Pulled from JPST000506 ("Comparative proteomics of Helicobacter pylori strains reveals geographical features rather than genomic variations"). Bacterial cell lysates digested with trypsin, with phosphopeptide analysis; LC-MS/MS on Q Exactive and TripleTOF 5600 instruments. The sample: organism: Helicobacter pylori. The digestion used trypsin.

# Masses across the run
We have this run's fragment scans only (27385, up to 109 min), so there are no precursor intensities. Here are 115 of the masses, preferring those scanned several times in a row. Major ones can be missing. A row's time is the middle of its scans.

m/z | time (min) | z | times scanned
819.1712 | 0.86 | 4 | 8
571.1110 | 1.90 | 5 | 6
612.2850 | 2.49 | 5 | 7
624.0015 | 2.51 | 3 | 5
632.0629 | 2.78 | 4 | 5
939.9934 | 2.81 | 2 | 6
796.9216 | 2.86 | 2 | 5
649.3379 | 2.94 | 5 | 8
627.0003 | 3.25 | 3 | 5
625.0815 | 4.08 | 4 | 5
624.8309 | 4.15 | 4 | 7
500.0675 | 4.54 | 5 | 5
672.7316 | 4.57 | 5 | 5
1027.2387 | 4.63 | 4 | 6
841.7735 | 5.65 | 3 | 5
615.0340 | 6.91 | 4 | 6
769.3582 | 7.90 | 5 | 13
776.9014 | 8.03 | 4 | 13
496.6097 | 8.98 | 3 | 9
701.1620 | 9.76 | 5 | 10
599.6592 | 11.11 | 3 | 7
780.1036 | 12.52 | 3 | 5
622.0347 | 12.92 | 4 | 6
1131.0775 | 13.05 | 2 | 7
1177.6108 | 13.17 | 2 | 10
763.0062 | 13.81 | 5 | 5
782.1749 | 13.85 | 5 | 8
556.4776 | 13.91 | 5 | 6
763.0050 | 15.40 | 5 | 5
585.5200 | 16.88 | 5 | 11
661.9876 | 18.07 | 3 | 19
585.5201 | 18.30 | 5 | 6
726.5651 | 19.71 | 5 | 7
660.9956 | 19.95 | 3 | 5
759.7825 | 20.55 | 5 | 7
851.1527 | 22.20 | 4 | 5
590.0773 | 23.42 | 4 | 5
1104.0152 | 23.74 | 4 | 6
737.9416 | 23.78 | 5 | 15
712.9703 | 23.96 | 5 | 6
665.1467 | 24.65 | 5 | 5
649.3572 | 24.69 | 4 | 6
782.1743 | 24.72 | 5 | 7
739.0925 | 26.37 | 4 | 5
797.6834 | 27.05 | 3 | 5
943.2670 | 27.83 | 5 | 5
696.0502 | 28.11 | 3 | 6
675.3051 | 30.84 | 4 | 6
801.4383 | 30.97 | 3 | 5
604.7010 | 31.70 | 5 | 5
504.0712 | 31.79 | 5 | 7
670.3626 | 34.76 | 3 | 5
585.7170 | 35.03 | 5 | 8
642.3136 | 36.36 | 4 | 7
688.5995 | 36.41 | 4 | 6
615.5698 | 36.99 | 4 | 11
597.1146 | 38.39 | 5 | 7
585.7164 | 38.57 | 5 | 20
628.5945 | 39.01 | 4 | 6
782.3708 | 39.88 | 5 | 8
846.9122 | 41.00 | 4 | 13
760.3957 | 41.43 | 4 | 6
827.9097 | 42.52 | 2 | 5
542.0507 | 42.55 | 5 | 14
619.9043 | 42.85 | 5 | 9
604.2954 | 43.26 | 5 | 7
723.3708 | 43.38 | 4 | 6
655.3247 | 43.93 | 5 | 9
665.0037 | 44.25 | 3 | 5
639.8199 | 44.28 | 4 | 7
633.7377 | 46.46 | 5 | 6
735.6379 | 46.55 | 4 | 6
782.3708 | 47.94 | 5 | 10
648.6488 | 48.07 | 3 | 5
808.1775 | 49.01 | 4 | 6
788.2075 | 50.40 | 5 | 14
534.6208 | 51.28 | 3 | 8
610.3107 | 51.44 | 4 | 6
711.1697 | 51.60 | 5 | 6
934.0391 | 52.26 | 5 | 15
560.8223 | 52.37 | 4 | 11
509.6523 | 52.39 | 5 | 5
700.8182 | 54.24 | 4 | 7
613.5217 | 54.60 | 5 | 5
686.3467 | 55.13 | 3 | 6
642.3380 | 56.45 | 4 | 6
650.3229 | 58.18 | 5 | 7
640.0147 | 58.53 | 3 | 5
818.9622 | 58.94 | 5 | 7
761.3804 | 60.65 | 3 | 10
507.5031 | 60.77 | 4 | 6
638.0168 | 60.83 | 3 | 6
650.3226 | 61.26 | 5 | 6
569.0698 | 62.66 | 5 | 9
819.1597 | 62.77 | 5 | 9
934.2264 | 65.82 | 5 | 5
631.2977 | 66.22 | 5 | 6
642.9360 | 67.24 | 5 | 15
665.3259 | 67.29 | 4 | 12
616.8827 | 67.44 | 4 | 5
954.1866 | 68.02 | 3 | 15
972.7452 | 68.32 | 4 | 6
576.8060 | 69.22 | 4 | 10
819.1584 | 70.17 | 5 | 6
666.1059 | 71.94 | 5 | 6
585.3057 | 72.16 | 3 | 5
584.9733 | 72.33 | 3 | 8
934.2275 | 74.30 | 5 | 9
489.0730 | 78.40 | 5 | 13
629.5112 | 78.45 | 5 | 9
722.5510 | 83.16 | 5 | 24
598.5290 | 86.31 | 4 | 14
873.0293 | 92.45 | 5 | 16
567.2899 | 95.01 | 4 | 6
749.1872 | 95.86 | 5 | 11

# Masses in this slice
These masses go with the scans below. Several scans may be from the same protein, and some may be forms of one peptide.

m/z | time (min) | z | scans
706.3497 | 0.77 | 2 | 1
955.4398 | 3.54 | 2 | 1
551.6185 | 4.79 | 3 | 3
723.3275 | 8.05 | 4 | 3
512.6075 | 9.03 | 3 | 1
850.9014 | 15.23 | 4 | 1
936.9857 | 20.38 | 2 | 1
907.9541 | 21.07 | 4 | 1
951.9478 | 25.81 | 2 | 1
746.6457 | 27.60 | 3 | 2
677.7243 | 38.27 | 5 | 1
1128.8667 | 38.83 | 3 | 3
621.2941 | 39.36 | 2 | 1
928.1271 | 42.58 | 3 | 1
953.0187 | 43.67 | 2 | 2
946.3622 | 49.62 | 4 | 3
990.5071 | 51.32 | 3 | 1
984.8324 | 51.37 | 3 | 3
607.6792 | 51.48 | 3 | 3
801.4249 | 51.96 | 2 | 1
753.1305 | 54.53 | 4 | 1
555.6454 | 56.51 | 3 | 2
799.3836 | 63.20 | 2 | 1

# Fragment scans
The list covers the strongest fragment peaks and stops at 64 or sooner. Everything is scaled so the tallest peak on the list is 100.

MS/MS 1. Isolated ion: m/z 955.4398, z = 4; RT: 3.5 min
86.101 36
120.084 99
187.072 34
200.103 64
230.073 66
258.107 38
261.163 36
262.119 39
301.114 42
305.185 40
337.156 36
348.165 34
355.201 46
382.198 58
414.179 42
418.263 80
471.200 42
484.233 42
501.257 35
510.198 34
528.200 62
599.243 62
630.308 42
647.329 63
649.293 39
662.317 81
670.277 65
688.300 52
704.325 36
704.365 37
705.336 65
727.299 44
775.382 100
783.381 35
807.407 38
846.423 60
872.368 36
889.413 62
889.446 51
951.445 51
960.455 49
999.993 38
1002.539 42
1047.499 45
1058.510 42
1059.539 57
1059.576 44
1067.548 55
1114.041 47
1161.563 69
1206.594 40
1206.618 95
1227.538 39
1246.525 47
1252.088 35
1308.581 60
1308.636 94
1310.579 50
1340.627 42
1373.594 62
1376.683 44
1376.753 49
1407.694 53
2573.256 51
Peptide: QASITM[+15.9949]GPSGN[+0.9840]GGAAGAFLDAALAQHVFNSANAGNDLSAK (prob. 50%)
Source protein: Adhesin (alpB, A0PAR3), if the peptide is right
Ion assignments: b2 200.10, internal GN[+0.9840]G 230.07, internal DAA 258.11, internal N[+0.9840]GGA 301.11, y3 305.19, b4-H2O 382.20, y4 418.26, b5-NH3 484.23, b5 501.26, y6-NH3 630.31, y6 647.33, b7-NH3 688.30, y7 704.37, b7 705.34, y8 775.38, b9-NH3 872.37, b9 889.41, y9 889.45, y10 960.46, y20++ 999.99, y11 1047.50, y22++ 1114.04, y12 1161.56, b14 1246.53, y13 1308.64, b16-CH4SO 1310.58, y14 1407.69, y26 2573.26

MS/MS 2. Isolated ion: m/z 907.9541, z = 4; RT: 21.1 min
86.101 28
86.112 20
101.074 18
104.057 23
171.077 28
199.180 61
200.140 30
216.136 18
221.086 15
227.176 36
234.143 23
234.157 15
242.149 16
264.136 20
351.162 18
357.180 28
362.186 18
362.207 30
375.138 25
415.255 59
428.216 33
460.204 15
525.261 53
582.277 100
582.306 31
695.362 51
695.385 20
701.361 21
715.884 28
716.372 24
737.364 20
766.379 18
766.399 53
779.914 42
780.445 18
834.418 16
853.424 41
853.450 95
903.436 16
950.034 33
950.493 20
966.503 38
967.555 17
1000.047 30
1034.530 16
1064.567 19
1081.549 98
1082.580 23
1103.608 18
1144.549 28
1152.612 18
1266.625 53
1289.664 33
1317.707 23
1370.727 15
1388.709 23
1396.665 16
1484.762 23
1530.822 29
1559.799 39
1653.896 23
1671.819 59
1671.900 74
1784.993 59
Peptide: SKDIDTLYAHSGVQGRDLLQTLLIDSHN[+0.9840]AGYAR (prob. 20%); alternatively SKDIDTLYAHSGVQGRDLLQTLLIDSHNAGYAR at M+1 (prob. 20%); alternatively SKDIDTLYAHSGVQ[+0.9840]GRDLLQTLLIDSHNAGYAR (prob. 10%); alternatively SKDIDTLYAHSGVQGRDLLQ[+0.9840]TLLIDSHNAGYAR (prob. 5%)
Deamidation and a 13C precursor both add about 1 Da.
Source protein: Vacuolating cytotoxin autotransporter (vacA, Q60FM8), if the peptide is right
Ion assignments, assuming the first: b2 216.14, y13++ 716.37, b10 1144.55, y14 1559.80

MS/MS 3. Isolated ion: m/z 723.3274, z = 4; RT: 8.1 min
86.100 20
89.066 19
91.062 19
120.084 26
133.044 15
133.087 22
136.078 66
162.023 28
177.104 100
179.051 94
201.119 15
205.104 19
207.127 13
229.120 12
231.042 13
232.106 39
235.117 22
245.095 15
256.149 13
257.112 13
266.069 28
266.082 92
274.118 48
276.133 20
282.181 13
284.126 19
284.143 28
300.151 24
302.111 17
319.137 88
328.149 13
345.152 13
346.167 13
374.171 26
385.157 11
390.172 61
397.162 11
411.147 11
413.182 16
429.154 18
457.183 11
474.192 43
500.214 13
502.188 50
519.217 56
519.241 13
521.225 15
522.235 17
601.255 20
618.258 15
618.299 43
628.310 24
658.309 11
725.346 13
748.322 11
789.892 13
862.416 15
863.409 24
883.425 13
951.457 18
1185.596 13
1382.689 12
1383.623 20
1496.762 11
Peptide: [+57.0215]-FNAEVFPWESKPHPFEFITTYSC[+57.0215] (prob. 40%)
Source protein: Glutamine synthetase (glnA, P94845), if the peptide is right
Ion assignments: imm(L/I) 86.10, imm(F) 120.08, imm(C(cam)) 133.04, imm(Y) 136.08, a1 177.10, y1 179.05, internal EV 229.12, y2 266.08, internal PW 284.14, b2-NH3 302.11, b2 319.14, internal PFE 374.17, b3 390.17, internal PWE 413.18, y3 429.15, internal PWES 500.21, b4-NH3 502.19, b4 519.22, b5-NH3 601.26, b5 618.30, internal PWESK 628.31, b6-NH3 748.32, b7 862.42, y11-H2O 1383.62

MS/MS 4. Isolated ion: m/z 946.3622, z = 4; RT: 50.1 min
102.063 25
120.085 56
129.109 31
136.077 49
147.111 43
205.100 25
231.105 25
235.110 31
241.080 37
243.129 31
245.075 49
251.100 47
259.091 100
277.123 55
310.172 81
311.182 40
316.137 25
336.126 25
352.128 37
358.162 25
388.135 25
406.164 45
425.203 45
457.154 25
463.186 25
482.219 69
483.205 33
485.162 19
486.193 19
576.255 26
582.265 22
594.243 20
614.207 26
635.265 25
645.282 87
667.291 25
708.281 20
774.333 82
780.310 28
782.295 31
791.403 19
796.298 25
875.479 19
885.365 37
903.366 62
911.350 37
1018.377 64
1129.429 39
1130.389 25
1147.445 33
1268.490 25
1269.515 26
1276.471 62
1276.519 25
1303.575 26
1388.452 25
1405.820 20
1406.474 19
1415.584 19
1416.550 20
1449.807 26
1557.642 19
Peptide: MKDYEDELEDFEEEELEGFEEEDEEYGDYK (prob. 90%)
Source protein: Highly acidic protein (AA973_02895, A0A0B2EHZ0)
Ion assignments: imm(Y) 136.08, y1 147.11, y2 310.17, internal EEE 388.14, y3 425.20, y4 482.22, y5 645.28, b11++ 708.28, y6 774.33, b6 782.30, y13-H2O++ 796.30, y7-H2O 885.37, y7 903.37, b7 911.35, y8 1018.38, y9-H2O 1129.43, y9-NH3 1130.39, y9 1147.45, b10 1268.49, y10 1276.47

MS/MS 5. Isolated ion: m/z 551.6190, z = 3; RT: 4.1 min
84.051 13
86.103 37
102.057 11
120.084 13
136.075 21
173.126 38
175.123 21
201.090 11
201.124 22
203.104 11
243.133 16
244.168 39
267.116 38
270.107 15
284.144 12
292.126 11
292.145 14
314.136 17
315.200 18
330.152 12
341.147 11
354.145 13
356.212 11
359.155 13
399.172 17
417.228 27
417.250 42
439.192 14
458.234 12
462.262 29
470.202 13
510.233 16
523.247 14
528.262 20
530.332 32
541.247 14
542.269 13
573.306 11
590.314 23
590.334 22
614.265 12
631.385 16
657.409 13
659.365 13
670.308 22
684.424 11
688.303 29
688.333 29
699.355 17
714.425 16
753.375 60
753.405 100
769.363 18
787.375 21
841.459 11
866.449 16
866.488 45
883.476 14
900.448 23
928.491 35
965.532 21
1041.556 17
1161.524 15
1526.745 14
Peptide: SLESAAEVLYQFAPK (prob. 99%)
Source protein: Vacuolating cytotoxin autotransporter (vacA, Q60FM8)
Ion assignments: imm(Y) 136.08, a2 173.13, b2 201.12, y2 244.17, y3 315.20, internal ESAA 359.16, internal YQFA 510.23, y5-NH3 573.31, y5 590.33, b7-H2O 670.31, b7 688.30, y6 753.41, b8-H2O 769.36, b8 787.38, y7 866.49, y8 965.53

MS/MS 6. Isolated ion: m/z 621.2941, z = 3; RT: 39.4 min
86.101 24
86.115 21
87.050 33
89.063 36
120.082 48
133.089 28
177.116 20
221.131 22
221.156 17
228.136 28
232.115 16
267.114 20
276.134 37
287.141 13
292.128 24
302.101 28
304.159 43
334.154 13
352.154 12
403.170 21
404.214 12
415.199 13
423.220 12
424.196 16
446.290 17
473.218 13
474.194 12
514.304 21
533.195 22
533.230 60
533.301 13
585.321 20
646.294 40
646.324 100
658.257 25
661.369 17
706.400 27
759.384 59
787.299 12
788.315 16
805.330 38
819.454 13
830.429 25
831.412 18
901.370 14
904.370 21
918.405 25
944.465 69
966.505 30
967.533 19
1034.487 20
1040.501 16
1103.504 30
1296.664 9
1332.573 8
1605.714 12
Peptide: N[+0.9840]ADENLFLNALLNDER (prob. 80%); alternatively NADEN[+0.9840]LFLNALLNDER (prob. 15%)
The fragments leave the site open.
Source protein: Adenylosuccinate lyase (purB, Q9ZKA2)
Ion assignments, assuming the first: imm(F) 120.08, y4++ 267.11, y2-NH3 287.14, b3 302.10, y2 304.16, y4 533.23, y5 646.32, b6 658.26, y6 759.38, b7-NH3 788.32, b7 805.33, y7 830.43, b8-NH3 901.37, b8 918.41, y8 944.47, b10 1103.50

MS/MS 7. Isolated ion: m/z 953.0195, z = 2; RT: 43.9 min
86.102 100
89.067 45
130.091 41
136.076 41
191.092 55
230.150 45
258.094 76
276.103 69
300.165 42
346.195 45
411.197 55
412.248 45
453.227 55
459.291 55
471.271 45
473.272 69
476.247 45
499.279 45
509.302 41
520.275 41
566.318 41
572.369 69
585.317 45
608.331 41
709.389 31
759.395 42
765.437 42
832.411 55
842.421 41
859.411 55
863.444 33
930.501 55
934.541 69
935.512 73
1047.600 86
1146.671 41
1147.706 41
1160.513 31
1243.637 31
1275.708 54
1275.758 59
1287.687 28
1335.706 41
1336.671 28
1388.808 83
Peptide: MSGIQLEVLYQALLQAK (prob. 99%)
Source protein: Polyribonucleotide nucleotidyltransferase (pnp, A0AAE7P5S8)
Ion assignments: imm(Y) 136.08, b3-H2O 258.09, b3 276.10, y4 459.29, internal LYQA 476.25, y5 572.37, y8 934.54, y9 1047.60, y10 1146.67, y11 1275.71, y12 1388.81

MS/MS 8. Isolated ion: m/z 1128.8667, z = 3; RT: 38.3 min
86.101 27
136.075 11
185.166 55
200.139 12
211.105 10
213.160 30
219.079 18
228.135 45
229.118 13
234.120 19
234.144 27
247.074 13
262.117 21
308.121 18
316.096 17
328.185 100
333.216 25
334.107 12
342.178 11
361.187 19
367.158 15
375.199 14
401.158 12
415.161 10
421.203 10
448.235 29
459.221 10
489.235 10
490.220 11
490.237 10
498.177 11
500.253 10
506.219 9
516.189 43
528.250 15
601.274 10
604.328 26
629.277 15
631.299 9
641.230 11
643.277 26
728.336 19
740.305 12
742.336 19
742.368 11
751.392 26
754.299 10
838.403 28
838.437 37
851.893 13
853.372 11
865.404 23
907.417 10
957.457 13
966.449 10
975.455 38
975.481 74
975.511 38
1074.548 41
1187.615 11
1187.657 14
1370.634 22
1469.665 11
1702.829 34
Peptide: VIDMSSGYLNLNFVEPSSEDIVHSFGVDVSK (prob. 99%)
Source protein: Neuraminyllactose-binding hemagglutinin (F7218_05985, A0A7K1P149)
Ion assignments: imm(Y) 136.08, a2 185.17, internal LN-CO 200.14, b2 213.16, internal MS 219.08, internal LN 228.14, internal ID 229.12, y2 234.14, internal DM 247.07, internal NF 262.12, internal SGY 308.12, internal DMS-H2O 316.10, b3 328.19, y3 333.22, internal DMS 334.11, internal NLN 342.18, internal NFV 361.19, internal LNF 375.20, internal SGYL 421.20, y4 448.24, b4 459.22, internal PSSED 516.19, b5-H2O 528.25, y6 604.33, internal PSSEDI 629.28, y7 751.39, y8 838.44, b8 853.37, y17-H2O++ 907.42, y18-NH3++ 957.46, b9 966.45, y9 975.48, y10 1074.55, y11 1187.66, y16 1702.83

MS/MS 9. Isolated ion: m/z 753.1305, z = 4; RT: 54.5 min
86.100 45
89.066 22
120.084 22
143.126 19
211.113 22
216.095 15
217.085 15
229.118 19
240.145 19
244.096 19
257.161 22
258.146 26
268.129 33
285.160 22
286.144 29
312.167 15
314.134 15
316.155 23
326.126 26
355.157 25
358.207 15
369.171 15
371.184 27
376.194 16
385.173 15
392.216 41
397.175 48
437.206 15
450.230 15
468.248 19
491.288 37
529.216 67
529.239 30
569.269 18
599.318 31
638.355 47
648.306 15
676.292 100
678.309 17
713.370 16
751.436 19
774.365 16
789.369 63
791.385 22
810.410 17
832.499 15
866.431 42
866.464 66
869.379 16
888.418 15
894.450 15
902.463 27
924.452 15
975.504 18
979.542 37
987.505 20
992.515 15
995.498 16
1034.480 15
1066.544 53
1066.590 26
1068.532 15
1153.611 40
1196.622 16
Peptide: [+57.0215]-IDNEFIINPSTSLLNQSSLDLFVSGTK (prob. 65%); alternatively IDNE[+57.0215]FIINPSTSLLNQSSLDLFVSGTK (prob. 5%)
The fragments leave the site open.
Source protein: a variant or close relative of Polyribonucleotide nucleotidyltransferase (pnp, A0AAE7P5S8), if the peptide is right
Ion assignments, assuming the first: a2 258.15, b2-H2O 268.13, b2 286.14, y4 392.22, y5 491.29, b4 529.22, y6 638.36, b5 676.29, y7 751.44, b6 789.37, y8 866.46, b7 902.46, y9 979.54, y10 1066.59, y11 1153.61

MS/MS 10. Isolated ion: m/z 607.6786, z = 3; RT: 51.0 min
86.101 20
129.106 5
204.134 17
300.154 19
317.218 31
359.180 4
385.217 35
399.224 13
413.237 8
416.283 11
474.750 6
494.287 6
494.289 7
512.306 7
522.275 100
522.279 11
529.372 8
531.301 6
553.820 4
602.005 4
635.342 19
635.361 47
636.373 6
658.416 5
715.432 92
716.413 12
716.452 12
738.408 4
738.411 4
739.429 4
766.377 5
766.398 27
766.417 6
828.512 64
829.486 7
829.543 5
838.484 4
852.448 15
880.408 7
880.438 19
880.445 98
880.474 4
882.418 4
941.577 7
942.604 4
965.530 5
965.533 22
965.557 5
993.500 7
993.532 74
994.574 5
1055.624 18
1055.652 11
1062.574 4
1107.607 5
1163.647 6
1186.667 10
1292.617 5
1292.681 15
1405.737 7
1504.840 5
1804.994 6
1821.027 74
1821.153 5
Peptide: RLDHLMNLIGELVLGK (prob. 99%)
Source protein: Sensor histidine kinase CheAY (cheAY, O25153)
Ion assignments: y2 204.13, internal IGE 300.15, y3 317.22, b3 385.22, internal GELV 399.22, internal LIGE 413.24, y4 416.28, a4 494.29, b4 522.28, y5 529.37, b9++ 553.82, p-NH3+++ 602.01, b5 635.36, y6 658.42, y7 715.43, a6 738.41, b6 766.40, y8 828.51, a7 852.45, b7 880.45, a8 965.53, b8 993.53, y10 1055.65, b10 1163.65, y11 1186.67, b11 1292.68, b12 1405.74, b13 1504.84

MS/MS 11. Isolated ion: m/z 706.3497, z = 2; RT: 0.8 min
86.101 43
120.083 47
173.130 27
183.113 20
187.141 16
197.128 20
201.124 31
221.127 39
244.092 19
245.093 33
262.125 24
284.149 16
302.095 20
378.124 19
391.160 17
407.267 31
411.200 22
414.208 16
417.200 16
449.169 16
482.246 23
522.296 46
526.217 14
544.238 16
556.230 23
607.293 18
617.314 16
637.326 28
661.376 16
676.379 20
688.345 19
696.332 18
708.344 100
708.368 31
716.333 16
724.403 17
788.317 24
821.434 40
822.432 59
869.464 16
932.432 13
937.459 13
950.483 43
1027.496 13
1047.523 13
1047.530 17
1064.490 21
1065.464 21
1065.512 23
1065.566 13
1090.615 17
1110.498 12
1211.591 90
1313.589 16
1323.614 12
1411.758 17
Peptide: VTFNEIADDFLK (prob. 99%)
Source protein: Peptidoglycan deacetylase (pgdA, O25080)
Ion assignments: imm(F) 120.08, a2 173.13, b2-H2O 183.11, b2 201.12, internal FNE 391.16, y3 407.27, internal ADDF 449.17, y4 522.30, y5 637.33, y6 708.37, y7 821.43, y8 950.48, y10 1211.59

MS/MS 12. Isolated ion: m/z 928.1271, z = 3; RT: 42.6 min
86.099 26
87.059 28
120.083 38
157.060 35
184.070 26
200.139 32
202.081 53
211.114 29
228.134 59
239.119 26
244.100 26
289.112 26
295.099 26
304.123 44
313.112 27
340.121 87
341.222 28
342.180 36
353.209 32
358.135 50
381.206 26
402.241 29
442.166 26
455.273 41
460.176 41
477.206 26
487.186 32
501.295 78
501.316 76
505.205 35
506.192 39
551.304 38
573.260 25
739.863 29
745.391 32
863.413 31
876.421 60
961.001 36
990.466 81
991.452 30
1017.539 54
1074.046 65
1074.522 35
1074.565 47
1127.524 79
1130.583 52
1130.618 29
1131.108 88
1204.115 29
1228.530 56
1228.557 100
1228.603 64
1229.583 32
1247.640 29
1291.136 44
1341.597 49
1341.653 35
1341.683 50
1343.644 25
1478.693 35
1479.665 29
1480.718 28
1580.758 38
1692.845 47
Peptide: [+57.0215]-GSSSFLNLNILTHLTHNMEDVLNR (prob. 70%)
Source protein: Sensor histidine kinase CheAY (cheAY, O25153), if the peptide is right
Ion assignments: imm(L/I) 86.10, imm(F) 120.08, b2-H2O 184.07, b2 202.08, b3 289.11, b4-H2O 358.14, y3 402.24, y4 501.32, b5-H2O 505.21, y12++ 739.86, y6 745.39, b8 863.41, y7 876.42, y8 990.47, y18++ 1074.05, y9 1127.52, y19++ 1130.58, y20++ 1204.12, y10 1228.56, b22++ 1247.64, y11 1341.65, y12 1478.69, y14 1692.85

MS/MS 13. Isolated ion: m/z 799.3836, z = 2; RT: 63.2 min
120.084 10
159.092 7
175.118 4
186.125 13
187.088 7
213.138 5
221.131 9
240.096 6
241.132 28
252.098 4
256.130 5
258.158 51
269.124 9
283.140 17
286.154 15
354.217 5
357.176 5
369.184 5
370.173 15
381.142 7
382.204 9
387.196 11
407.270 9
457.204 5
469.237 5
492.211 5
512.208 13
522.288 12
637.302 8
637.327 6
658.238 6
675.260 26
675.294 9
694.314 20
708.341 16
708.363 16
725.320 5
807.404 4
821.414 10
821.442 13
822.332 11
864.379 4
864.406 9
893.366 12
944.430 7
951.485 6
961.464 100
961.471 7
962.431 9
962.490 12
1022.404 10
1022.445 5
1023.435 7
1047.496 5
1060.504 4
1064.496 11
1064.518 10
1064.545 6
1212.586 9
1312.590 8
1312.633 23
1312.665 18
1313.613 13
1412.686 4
Compared with scan 11, the neutral mass is about 186.07 Da heavier. Recurring here: scan 11's y3, y4, y5, y6 and y7. Shifted by that mass: scan 11's b2 to 387.20 (b3 here).
Peptide: WVTFNEIADDFLK (prob. 90%)
Source protein: Peptidoglycan deacetylase (pgdA, O25080)
Ion assignments: imm(F) 120.08, imm(W) 159.09, a2 258.16, b2 286.15, internal NEI 357.18, b3 387.20, y3 407.27, y4 522.29, y5 637.33, y6 708.36, y7 821.44, b8 961.47, y9-NH3 1047.50, y9 1064.52, y11 1312.63

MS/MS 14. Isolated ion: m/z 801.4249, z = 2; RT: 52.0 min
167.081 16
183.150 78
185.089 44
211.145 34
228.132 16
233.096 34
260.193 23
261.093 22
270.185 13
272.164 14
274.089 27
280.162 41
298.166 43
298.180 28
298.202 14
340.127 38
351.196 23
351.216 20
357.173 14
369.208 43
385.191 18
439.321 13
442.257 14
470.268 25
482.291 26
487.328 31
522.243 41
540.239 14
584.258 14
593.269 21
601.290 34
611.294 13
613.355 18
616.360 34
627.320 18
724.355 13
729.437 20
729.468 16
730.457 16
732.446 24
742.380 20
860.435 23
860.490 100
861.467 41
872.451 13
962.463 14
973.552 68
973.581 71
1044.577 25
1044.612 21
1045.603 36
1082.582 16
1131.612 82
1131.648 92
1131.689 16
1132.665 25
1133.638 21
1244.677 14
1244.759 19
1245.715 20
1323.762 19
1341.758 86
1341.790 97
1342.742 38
Peptide: EMPLSAIMLENLLK (prob. 99%)
Source protein: Flavin prenyltransferase UbiX (ubiX, O26011)
Ion assignments: a2 233.10, y2 260.19, b2 261.09, b3-H2O 340.13, y4 487.33, b5-H2O 540.24, b6-H2O 611.29, y5 616.36, b7-H2O 724.36, y6 729.44, b7 742.38, y7 860.49, y8 973.58, y9 1044.61, y10 1131.65, y12-H2O 1323.76, y12 1341.79

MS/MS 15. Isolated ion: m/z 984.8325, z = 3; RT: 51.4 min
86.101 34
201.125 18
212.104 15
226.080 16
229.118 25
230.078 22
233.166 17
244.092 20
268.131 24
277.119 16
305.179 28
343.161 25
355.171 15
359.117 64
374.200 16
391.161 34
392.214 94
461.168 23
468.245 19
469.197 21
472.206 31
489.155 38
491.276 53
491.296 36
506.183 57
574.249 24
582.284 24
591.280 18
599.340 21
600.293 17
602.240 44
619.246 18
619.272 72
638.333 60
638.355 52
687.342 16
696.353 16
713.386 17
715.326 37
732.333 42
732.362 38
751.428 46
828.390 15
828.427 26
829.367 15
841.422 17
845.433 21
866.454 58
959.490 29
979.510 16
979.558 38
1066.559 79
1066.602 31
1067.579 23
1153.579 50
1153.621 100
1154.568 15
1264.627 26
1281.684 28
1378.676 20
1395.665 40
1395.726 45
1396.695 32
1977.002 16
Peptide: IDNEFIINPSTSLLNQSSLDLFVSGTK (prob. 99%)
Source protein: a variant or close relative of Polyribonucleotide nucleotidyltransferase (pnp, A0AAE7P5S8)
Ion assignments: a2 201.13, internal NP 212.10, internal NE-H2O 226.08, b2 229.12, internal DN 230.08, internal NE 244.09, internal EF 277.12, y3 305.18, b3 343.16, internal DNE 359.12, y4-H2O 374.20, internal NEF 391.16, y4 392.21, b4 472.21, y5 491.28, a5 591.28, internal PSTSLL 599.34, b5-NH3 602.24, b5 619.27, y6 638.36, b6-NH3 715.33, b6 732.36, y7 751.43, b7-NH3 828.43, b7 845.43, y8 866.45, b8 959.49, y9 979.56, y10 1066.56, y11 1153.62, y12-NH3 1264.63, y12 1281.68, y13-NH3 1378.68, y13 1395.73, y19-NH3 1977.00

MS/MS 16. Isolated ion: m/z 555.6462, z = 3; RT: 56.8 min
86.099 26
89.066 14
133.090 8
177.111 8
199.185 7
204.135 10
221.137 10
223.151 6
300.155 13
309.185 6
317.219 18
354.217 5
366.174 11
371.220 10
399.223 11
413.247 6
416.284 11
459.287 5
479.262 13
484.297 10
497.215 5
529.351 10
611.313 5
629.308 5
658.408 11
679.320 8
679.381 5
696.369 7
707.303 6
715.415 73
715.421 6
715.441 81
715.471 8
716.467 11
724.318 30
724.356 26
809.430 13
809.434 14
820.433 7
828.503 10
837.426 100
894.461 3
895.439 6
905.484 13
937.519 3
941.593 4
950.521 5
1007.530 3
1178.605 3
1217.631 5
Relative to scan 10, the neutral mass is about 156.10 Da lighter. Recurring here: that scan's y2, y3, y4, y6, y7 and y8. Moved by the same mass: that scan's b4 to 366.17 (b3 here), b5 to 479.26 (b4 here), b7 to 724.36 (b6 here), b8 to 837.43 (b7 here), b10 to 1007.53 (b9 here).
Peptide: LDHLMNLIGELVLGK (prob. 99%)
Source protein: Sensor histidine kinase CheAY (cheAY, O25153)
Ion assignments: imm(L/I) 86.10, y2 204.14, internal IGE 300.16, y3 317.22, b3 366.17, internal GELV 399.22, y4 416.28, b4 479.26, internal DHLM 497.22, y6 658.41, y7 715.44, b6 724.36, a7 809.43, y8 828.50, b7 837.43, y9 941.59, b8 950.52, b9 1007.53

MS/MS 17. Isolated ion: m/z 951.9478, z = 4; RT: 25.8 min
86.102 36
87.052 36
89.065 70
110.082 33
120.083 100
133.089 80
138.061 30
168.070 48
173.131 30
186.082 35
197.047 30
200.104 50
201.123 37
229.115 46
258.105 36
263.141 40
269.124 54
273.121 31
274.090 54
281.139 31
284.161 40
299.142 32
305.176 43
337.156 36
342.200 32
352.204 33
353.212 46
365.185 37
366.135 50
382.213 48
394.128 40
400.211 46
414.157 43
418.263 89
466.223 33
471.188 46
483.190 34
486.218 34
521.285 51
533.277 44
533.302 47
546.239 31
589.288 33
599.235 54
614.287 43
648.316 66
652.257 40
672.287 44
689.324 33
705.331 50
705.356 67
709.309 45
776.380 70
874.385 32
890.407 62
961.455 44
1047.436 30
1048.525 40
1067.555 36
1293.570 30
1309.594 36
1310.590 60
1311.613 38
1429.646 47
Peptide: QASVTM[+15.9949]GPSGNGGAAGAFLDAALAQHVFNSANAGN[+0.9840]DLSAK (prob. 55%)
Source protein: a variant or close relative of Adhesin (alpB, A0PAR3), if the peptide is right
Ion assignments: imm(F) 120.08, b2 200.10, y2-NH3 201.12, internal DAA 258.11, b3-H2O 269.12, y3 305.18, y4 418.26, y5 533.30, y6 648.32, y7 705.33, y8 776.38, y9 890.41, y10 961.46, y13 1309.59

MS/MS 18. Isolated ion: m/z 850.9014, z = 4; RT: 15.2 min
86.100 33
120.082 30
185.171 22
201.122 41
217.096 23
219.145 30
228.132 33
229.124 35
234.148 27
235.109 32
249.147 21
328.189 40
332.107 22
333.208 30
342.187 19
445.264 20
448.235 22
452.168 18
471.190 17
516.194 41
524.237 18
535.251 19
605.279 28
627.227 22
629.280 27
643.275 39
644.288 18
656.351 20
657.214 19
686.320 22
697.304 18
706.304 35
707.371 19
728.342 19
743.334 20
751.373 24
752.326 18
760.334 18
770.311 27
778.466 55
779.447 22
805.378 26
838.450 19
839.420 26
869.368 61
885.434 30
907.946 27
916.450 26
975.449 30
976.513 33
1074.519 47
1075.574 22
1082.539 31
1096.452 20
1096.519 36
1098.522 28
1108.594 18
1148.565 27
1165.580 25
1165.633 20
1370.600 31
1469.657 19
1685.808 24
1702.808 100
Relative to scan 8, this peptide measures about 16.00 Da heavier. Recurring here: scan 8's b3, y2, y3, y4 and y16. Moved by the same mass: that scan's b8 to 869.37.
Peptide: VIDM[+15.9949]SSGYLNLNFVEPSSEDIVHSFGVDVSK (prob. 90%)
Source protein: Neuraminyllactose-binding hemagglutinin (F7218_05985, A0A7K1P149)
Ion assignments: imm(F) 120.08, y2 234.15, b3 328.19, internal SED 332.11, y3 333.21, y4 448.24, internal PSSED 516.19, internal PSSEDI 629.28, b7 706.30, y14-NH3++ 751.37, b8 869.37, y17++ 916.45, b10 1096.52, y16-NH3 1685.81, y16 1702.81

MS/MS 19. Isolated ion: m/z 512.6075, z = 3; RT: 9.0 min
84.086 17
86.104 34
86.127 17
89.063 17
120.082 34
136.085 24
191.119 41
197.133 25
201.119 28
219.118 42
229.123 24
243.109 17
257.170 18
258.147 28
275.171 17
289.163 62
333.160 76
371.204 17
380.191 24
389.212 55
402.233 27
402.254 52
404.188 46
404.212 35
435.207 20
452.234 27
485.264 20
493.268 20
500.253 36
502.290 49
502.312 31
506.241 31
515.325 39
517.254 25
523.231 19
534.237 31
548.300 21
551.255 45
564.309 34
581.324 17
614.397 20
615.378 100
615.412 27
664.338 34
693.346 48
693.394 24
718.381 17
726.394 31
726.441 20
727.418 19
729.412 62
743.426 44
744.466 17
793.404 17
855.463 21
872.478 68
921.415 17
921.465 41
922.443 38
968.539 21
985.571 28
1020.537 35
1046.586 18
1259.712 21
Peptide: AFNAFLEQLLNQK (prob. 99%)
Source protein: Alanine racemase (alr, A0ABD7CCY0)
Ion assignments: imm(F) 120.08, a2 191.12, y2-NH3 258.15, y2 275.17, b3 333.16, y3-H2O 371.20, y3 389.21, b4 404.19, y4-NH3 485.26, y4 502.29, b5-NH3 534.24, b5 551.26, y5 615.38, b6 664.34, y6 743.43, y7-NH3 855.46, y7 872.48, y8-NH3 968.54, y8 985.57

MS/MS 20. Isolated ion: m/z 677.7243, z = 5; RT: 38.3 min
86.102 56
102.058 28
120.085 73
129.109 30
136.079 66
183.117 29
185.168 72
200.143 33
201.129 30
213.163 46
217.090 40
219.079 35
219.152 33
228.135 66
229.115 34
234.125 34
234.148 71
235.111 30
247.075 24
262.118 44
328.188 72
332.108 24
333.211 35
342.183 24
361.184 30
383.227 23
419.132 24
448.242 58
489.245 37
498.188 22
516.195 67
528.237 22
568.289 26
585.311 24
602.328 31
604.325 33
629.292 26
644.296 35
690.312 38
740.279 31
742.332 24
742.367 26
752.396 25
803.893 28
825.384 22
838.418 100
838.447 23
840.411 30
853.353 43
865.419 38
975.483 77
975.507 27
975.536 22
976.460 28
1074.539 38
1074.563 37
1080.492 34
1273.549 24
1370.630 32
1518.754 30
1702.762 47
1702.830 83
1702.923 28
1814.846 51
The same neutral mass as scan 8, in a different charge state and at about the same time. Recurring here: scan 8's y2, y3, y4, y6, y8, y9, y10 and y16.
Peptide: VIDMSSGYLNLNFVEPSSEDIVHSFGVDVSK (prob. 90%)
Source protein: Neuraminyllactose-binding hemagglutinin (F7218_05985, A0A7K1P149)
Ion assignments: a2 185.17, b2 213.16, y2 234.15, b3 328.19, internal SED 332.11, y3 333.21, y4 448.24, internal NLNF 489.25, internal PSSED 516.20, y16+++ 568.29, y11-H2O++ 585.31, y6 604.33, b7 690.31, y8 838.42, y9 975.48, y10 1074.56, b10 1080.49, y14 1518.75, y16 1702.83, y17-NH3 1814.85

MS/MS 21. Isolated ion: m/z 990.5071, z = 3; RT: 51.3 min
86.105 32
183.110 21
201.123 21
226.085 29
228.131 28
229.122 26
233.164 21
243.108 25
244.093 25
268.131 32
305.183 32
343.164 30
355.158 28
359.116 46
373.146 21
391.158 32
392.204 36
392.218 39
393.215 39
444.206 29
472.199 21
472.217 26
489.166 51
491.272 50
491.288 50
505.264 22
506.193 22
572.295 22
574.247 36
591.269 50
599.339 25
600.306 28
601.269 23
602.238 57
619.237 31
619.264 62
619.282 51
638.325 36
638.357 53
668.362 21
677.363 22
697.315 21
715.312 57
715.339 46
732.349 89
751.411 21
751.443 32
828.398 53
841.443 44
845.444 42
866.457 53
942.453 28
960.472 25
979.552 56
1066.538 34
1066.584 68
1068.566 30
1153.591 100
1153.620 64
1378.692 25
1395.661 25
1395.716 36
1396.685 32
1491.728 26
Peptide: VDNEFIINPDTSLLNQSSLDLFVSGTK at M+3 (prob. 80%); alternatively VDN[+0.9840]EFIINPDTSLLNQSSLDLFVSGTK at M+2 (prob. 5%)
Deamidation and a 13C precursor both add about 1 Da.
Source protein: a variant or close relative of Polyribonucleotide nucleotidyltransferase (pnp, A0AAE7P5S8)
Ion assignments, assuming the first: y3 305.18, y4 392.22, y5 491.29, internal DNEF 506.19, y6 638.36, y7 751.44, y8 866.46, y9 979.55, y10 1066.58, y20++ 1068.57, y11 1153.62, y13-NH3 1378.69, y13 1395.72

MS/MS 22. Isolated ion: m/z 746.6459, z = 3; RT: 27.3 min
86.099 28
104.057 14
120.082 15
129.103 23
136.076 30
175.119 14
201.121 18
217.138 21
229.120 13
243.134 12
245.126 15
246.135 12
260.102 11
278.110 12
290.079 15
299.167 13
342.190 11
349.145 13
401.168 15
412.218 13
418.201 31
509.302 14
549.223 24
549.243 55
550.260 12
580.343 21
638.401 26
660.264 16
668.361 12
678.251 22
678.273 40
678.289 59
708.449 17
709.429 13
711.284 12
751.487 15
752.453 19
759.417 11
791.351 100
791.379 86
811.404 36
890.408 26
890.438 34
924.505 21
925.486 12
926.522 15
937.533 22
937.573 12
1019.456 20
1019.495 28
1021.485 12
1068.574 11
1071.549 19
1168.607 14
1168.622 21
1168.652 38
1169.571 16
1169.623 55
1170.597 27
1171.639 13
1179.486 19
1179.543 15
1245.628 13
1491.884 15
Peptide: GVEDFYNAYC[+57.0215]EVLEMQDR (prob. 90%)
Source protein: DUF262 domain-containing protein (HK440_00600, A0AAE7APQ2)
Ion assignments: imm(L/I) 86.10, imm(F) 120.08, a2 129.10, imm(Y) 136.08, y1 175.12, b4 401.17, y3 418.20, y4 549.24, y5-H2O 660.26, y5 678.29, y6 791.38, y7 890.44, y8 1019.50

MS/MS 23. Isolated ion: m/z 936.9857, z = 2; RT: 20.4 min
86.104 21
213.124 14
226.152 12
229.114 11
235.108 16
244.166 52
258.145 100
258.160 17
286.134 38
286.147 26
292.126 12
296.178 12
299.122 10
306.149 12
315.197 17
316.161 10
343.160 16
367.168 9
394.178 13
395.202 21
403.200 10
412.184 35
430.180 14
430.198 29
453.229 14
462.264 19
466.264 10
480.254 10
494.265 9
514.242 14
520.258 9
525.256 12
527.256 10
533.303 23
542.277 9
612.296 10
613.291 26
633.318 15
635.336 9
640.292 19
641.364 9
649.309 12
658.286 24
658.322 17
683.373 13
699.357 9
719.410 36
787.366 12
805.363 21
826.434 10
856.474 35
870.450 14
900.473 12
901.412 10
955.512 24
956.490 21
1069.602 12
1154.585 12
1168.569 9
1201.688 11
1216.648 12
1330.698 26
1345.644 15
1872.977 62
Peptide: [+57.0215]-DLGSLDFIVHSVAFAPK (prob. 55%); alternatively D[+57.0215]LGSLDFIVHSVAFAPK (prob. 15%)
The fragments leave the site open.
Source protein: Enoyl-[acyl-carrier-protein] reductase [NADH] FabI (fabI, O24990), if the peptide is right
Ion assignments, assuming the first: y2-H2O 226.15, y2 244.17, a2 258.15, b2 286.13, y3 315.20, internal FAP 316.16, b3 343.16, internal HSVA 395.20, b4-H2O 412.18, b4 430.20, y4 462.26, b5-H2O 525.26, y5 533.30, b11-H2O++ 612.30, b6-H2O 640.29, y7 719.41, b7-H2O 787.37, b7 805.36, y8 856.47, y9 955.51, b10 1154.59, y12 1330.70, p 1872.98

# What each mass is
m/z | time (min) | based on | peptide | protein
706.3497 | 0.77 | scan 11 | VTFNEIADDFLK | pgdA
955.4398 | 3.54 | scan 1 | QASITM[+15.9949]GPSGN[+0.9840]GGAAGAFLDAALAQHVFNSANAGNDLSAK (uncertain) | alpB, if the peptide is right
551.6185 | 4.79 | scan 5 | SLESAAEVLYQFAPK | vacA
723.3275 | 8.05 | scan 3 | [+57.0215]-FNAEVFPWESKPHPFEFITTYSC[+57.0215] (only a guess) | glnA, if the peptide is right
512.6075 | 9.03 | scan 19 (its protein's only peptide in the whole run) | AFNAFLEQLLNQK | alr (rests on one peptide)
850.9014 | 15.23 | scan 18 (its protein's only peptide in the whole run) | VIDM[+15.9949]SSGYLNLNFVEPSSEDIVHSFGVDVSK | Neuraminyllactose-binding hemagglutinin (A0A7K1P149) (rests on one peptide)
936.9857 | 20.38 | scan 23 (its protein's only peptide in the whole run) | [+57.0215]-DLGSLDFIVHSVAFAPK (uncertain) | fabI, if the peptide is right (rests on one peptide)
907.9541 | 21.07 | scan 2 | SKDIDTLYAHSGVQGRDLLQTLLIDSHN[+0.9840]AGYAR (only a guess) | vacA, if the peptide is right
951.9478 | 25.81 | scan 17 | QASVTM[+15.9949]GPSGNGGAAGAFLDAALAQHVFNSANAGN[+0.9840]DLSAK (uncertain) | a variant or close relative of alpB, if the peptide is right
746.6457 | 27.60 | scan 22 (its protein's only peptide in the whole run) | GVEDFYNAYC[+57.0215]EVLEMQDR | DUF262 domain-containing protein (A0AAE7APQ2) (rests on one peptide)
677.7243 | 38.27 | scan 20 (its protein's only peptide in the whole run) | VIDMSSGYLNLNFVEPSSEDIVHSFGVDVSK | Neuraminyllactose-binding hemagglutinin (A0A7K1P149) (rests on one peptide)
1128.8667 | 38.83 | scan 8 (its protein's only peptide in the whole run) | VIDMSSGYLNLNFVEPSSEDIVHSFGVDVSK | Neuraminyllactose-binding hemagglutinin (A0A7K1P149) (rests on one peptide)
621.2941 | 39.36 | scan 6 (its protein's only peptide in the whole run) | N[+0.9840]ADENLFLNALLNDER (site uncertain) | purB (rests on one peptide)
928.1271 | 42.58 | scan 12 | [+57.0215]-GSSSFLNLNILTHLTHNMEDVLNR (uncertain) | cheAY, if the peptide is right
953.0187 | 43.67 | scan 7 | MSGIQLEVLYQALLQAK | pnp
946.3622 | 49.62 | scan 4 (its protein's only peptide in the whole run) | MKDYEDELEDFEEEELEGFEEEDEEYGDYK | Highly acidic protein (A0A0B2EHZ0) (rests on one peptide)
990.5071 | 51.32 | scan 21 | VDNEFIINPDTSLLNQSSLDLFVSGTK at M+3 (uncertain) | a variant or close relative of pnp
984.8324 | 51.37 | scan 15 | IDNEFIINPSTSLLNQSSLDLFVSGTK | a variant or close relative of pnp
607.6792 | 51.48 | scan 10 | RLDHLMNLIGELVLGK | cheAY
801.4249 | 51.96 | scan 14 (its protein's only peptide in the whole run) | EMPLSAIMLENLLK | ubiX (rests on one peptide)
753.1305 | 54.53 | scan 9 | [+57.0215]-IDNEFIINPSTSLLNQSSLDLFVSGTK (uncertain) | a variant or close relative of pnp, if the peptide is right
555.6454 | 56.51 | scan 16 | LDHLMNLIGELVLGK | cheAY
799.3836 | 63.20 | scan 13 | WVTFNEIADDFLK | pgdA

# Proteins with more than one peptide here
- Scans 7, 15 and 21: 3 peptides of Polyribonucleotide nucleotidyltransferase (pnp, A0AAE7P5S8) or of its close relatives. Scan 9 may belong here too.
- Scans 10 and 16: 2 peptides of Sensor histidine kinase CheAY (cheAY, O25153). These scans cover residues 270-285 of its 803 residues. Scan 12 may belong here too.
- Scans 11 and 13: 2 peptides of Peptidoglycan deacetylase (pgdA, O25080). These scans cover residues 275-287 of its 293 residues.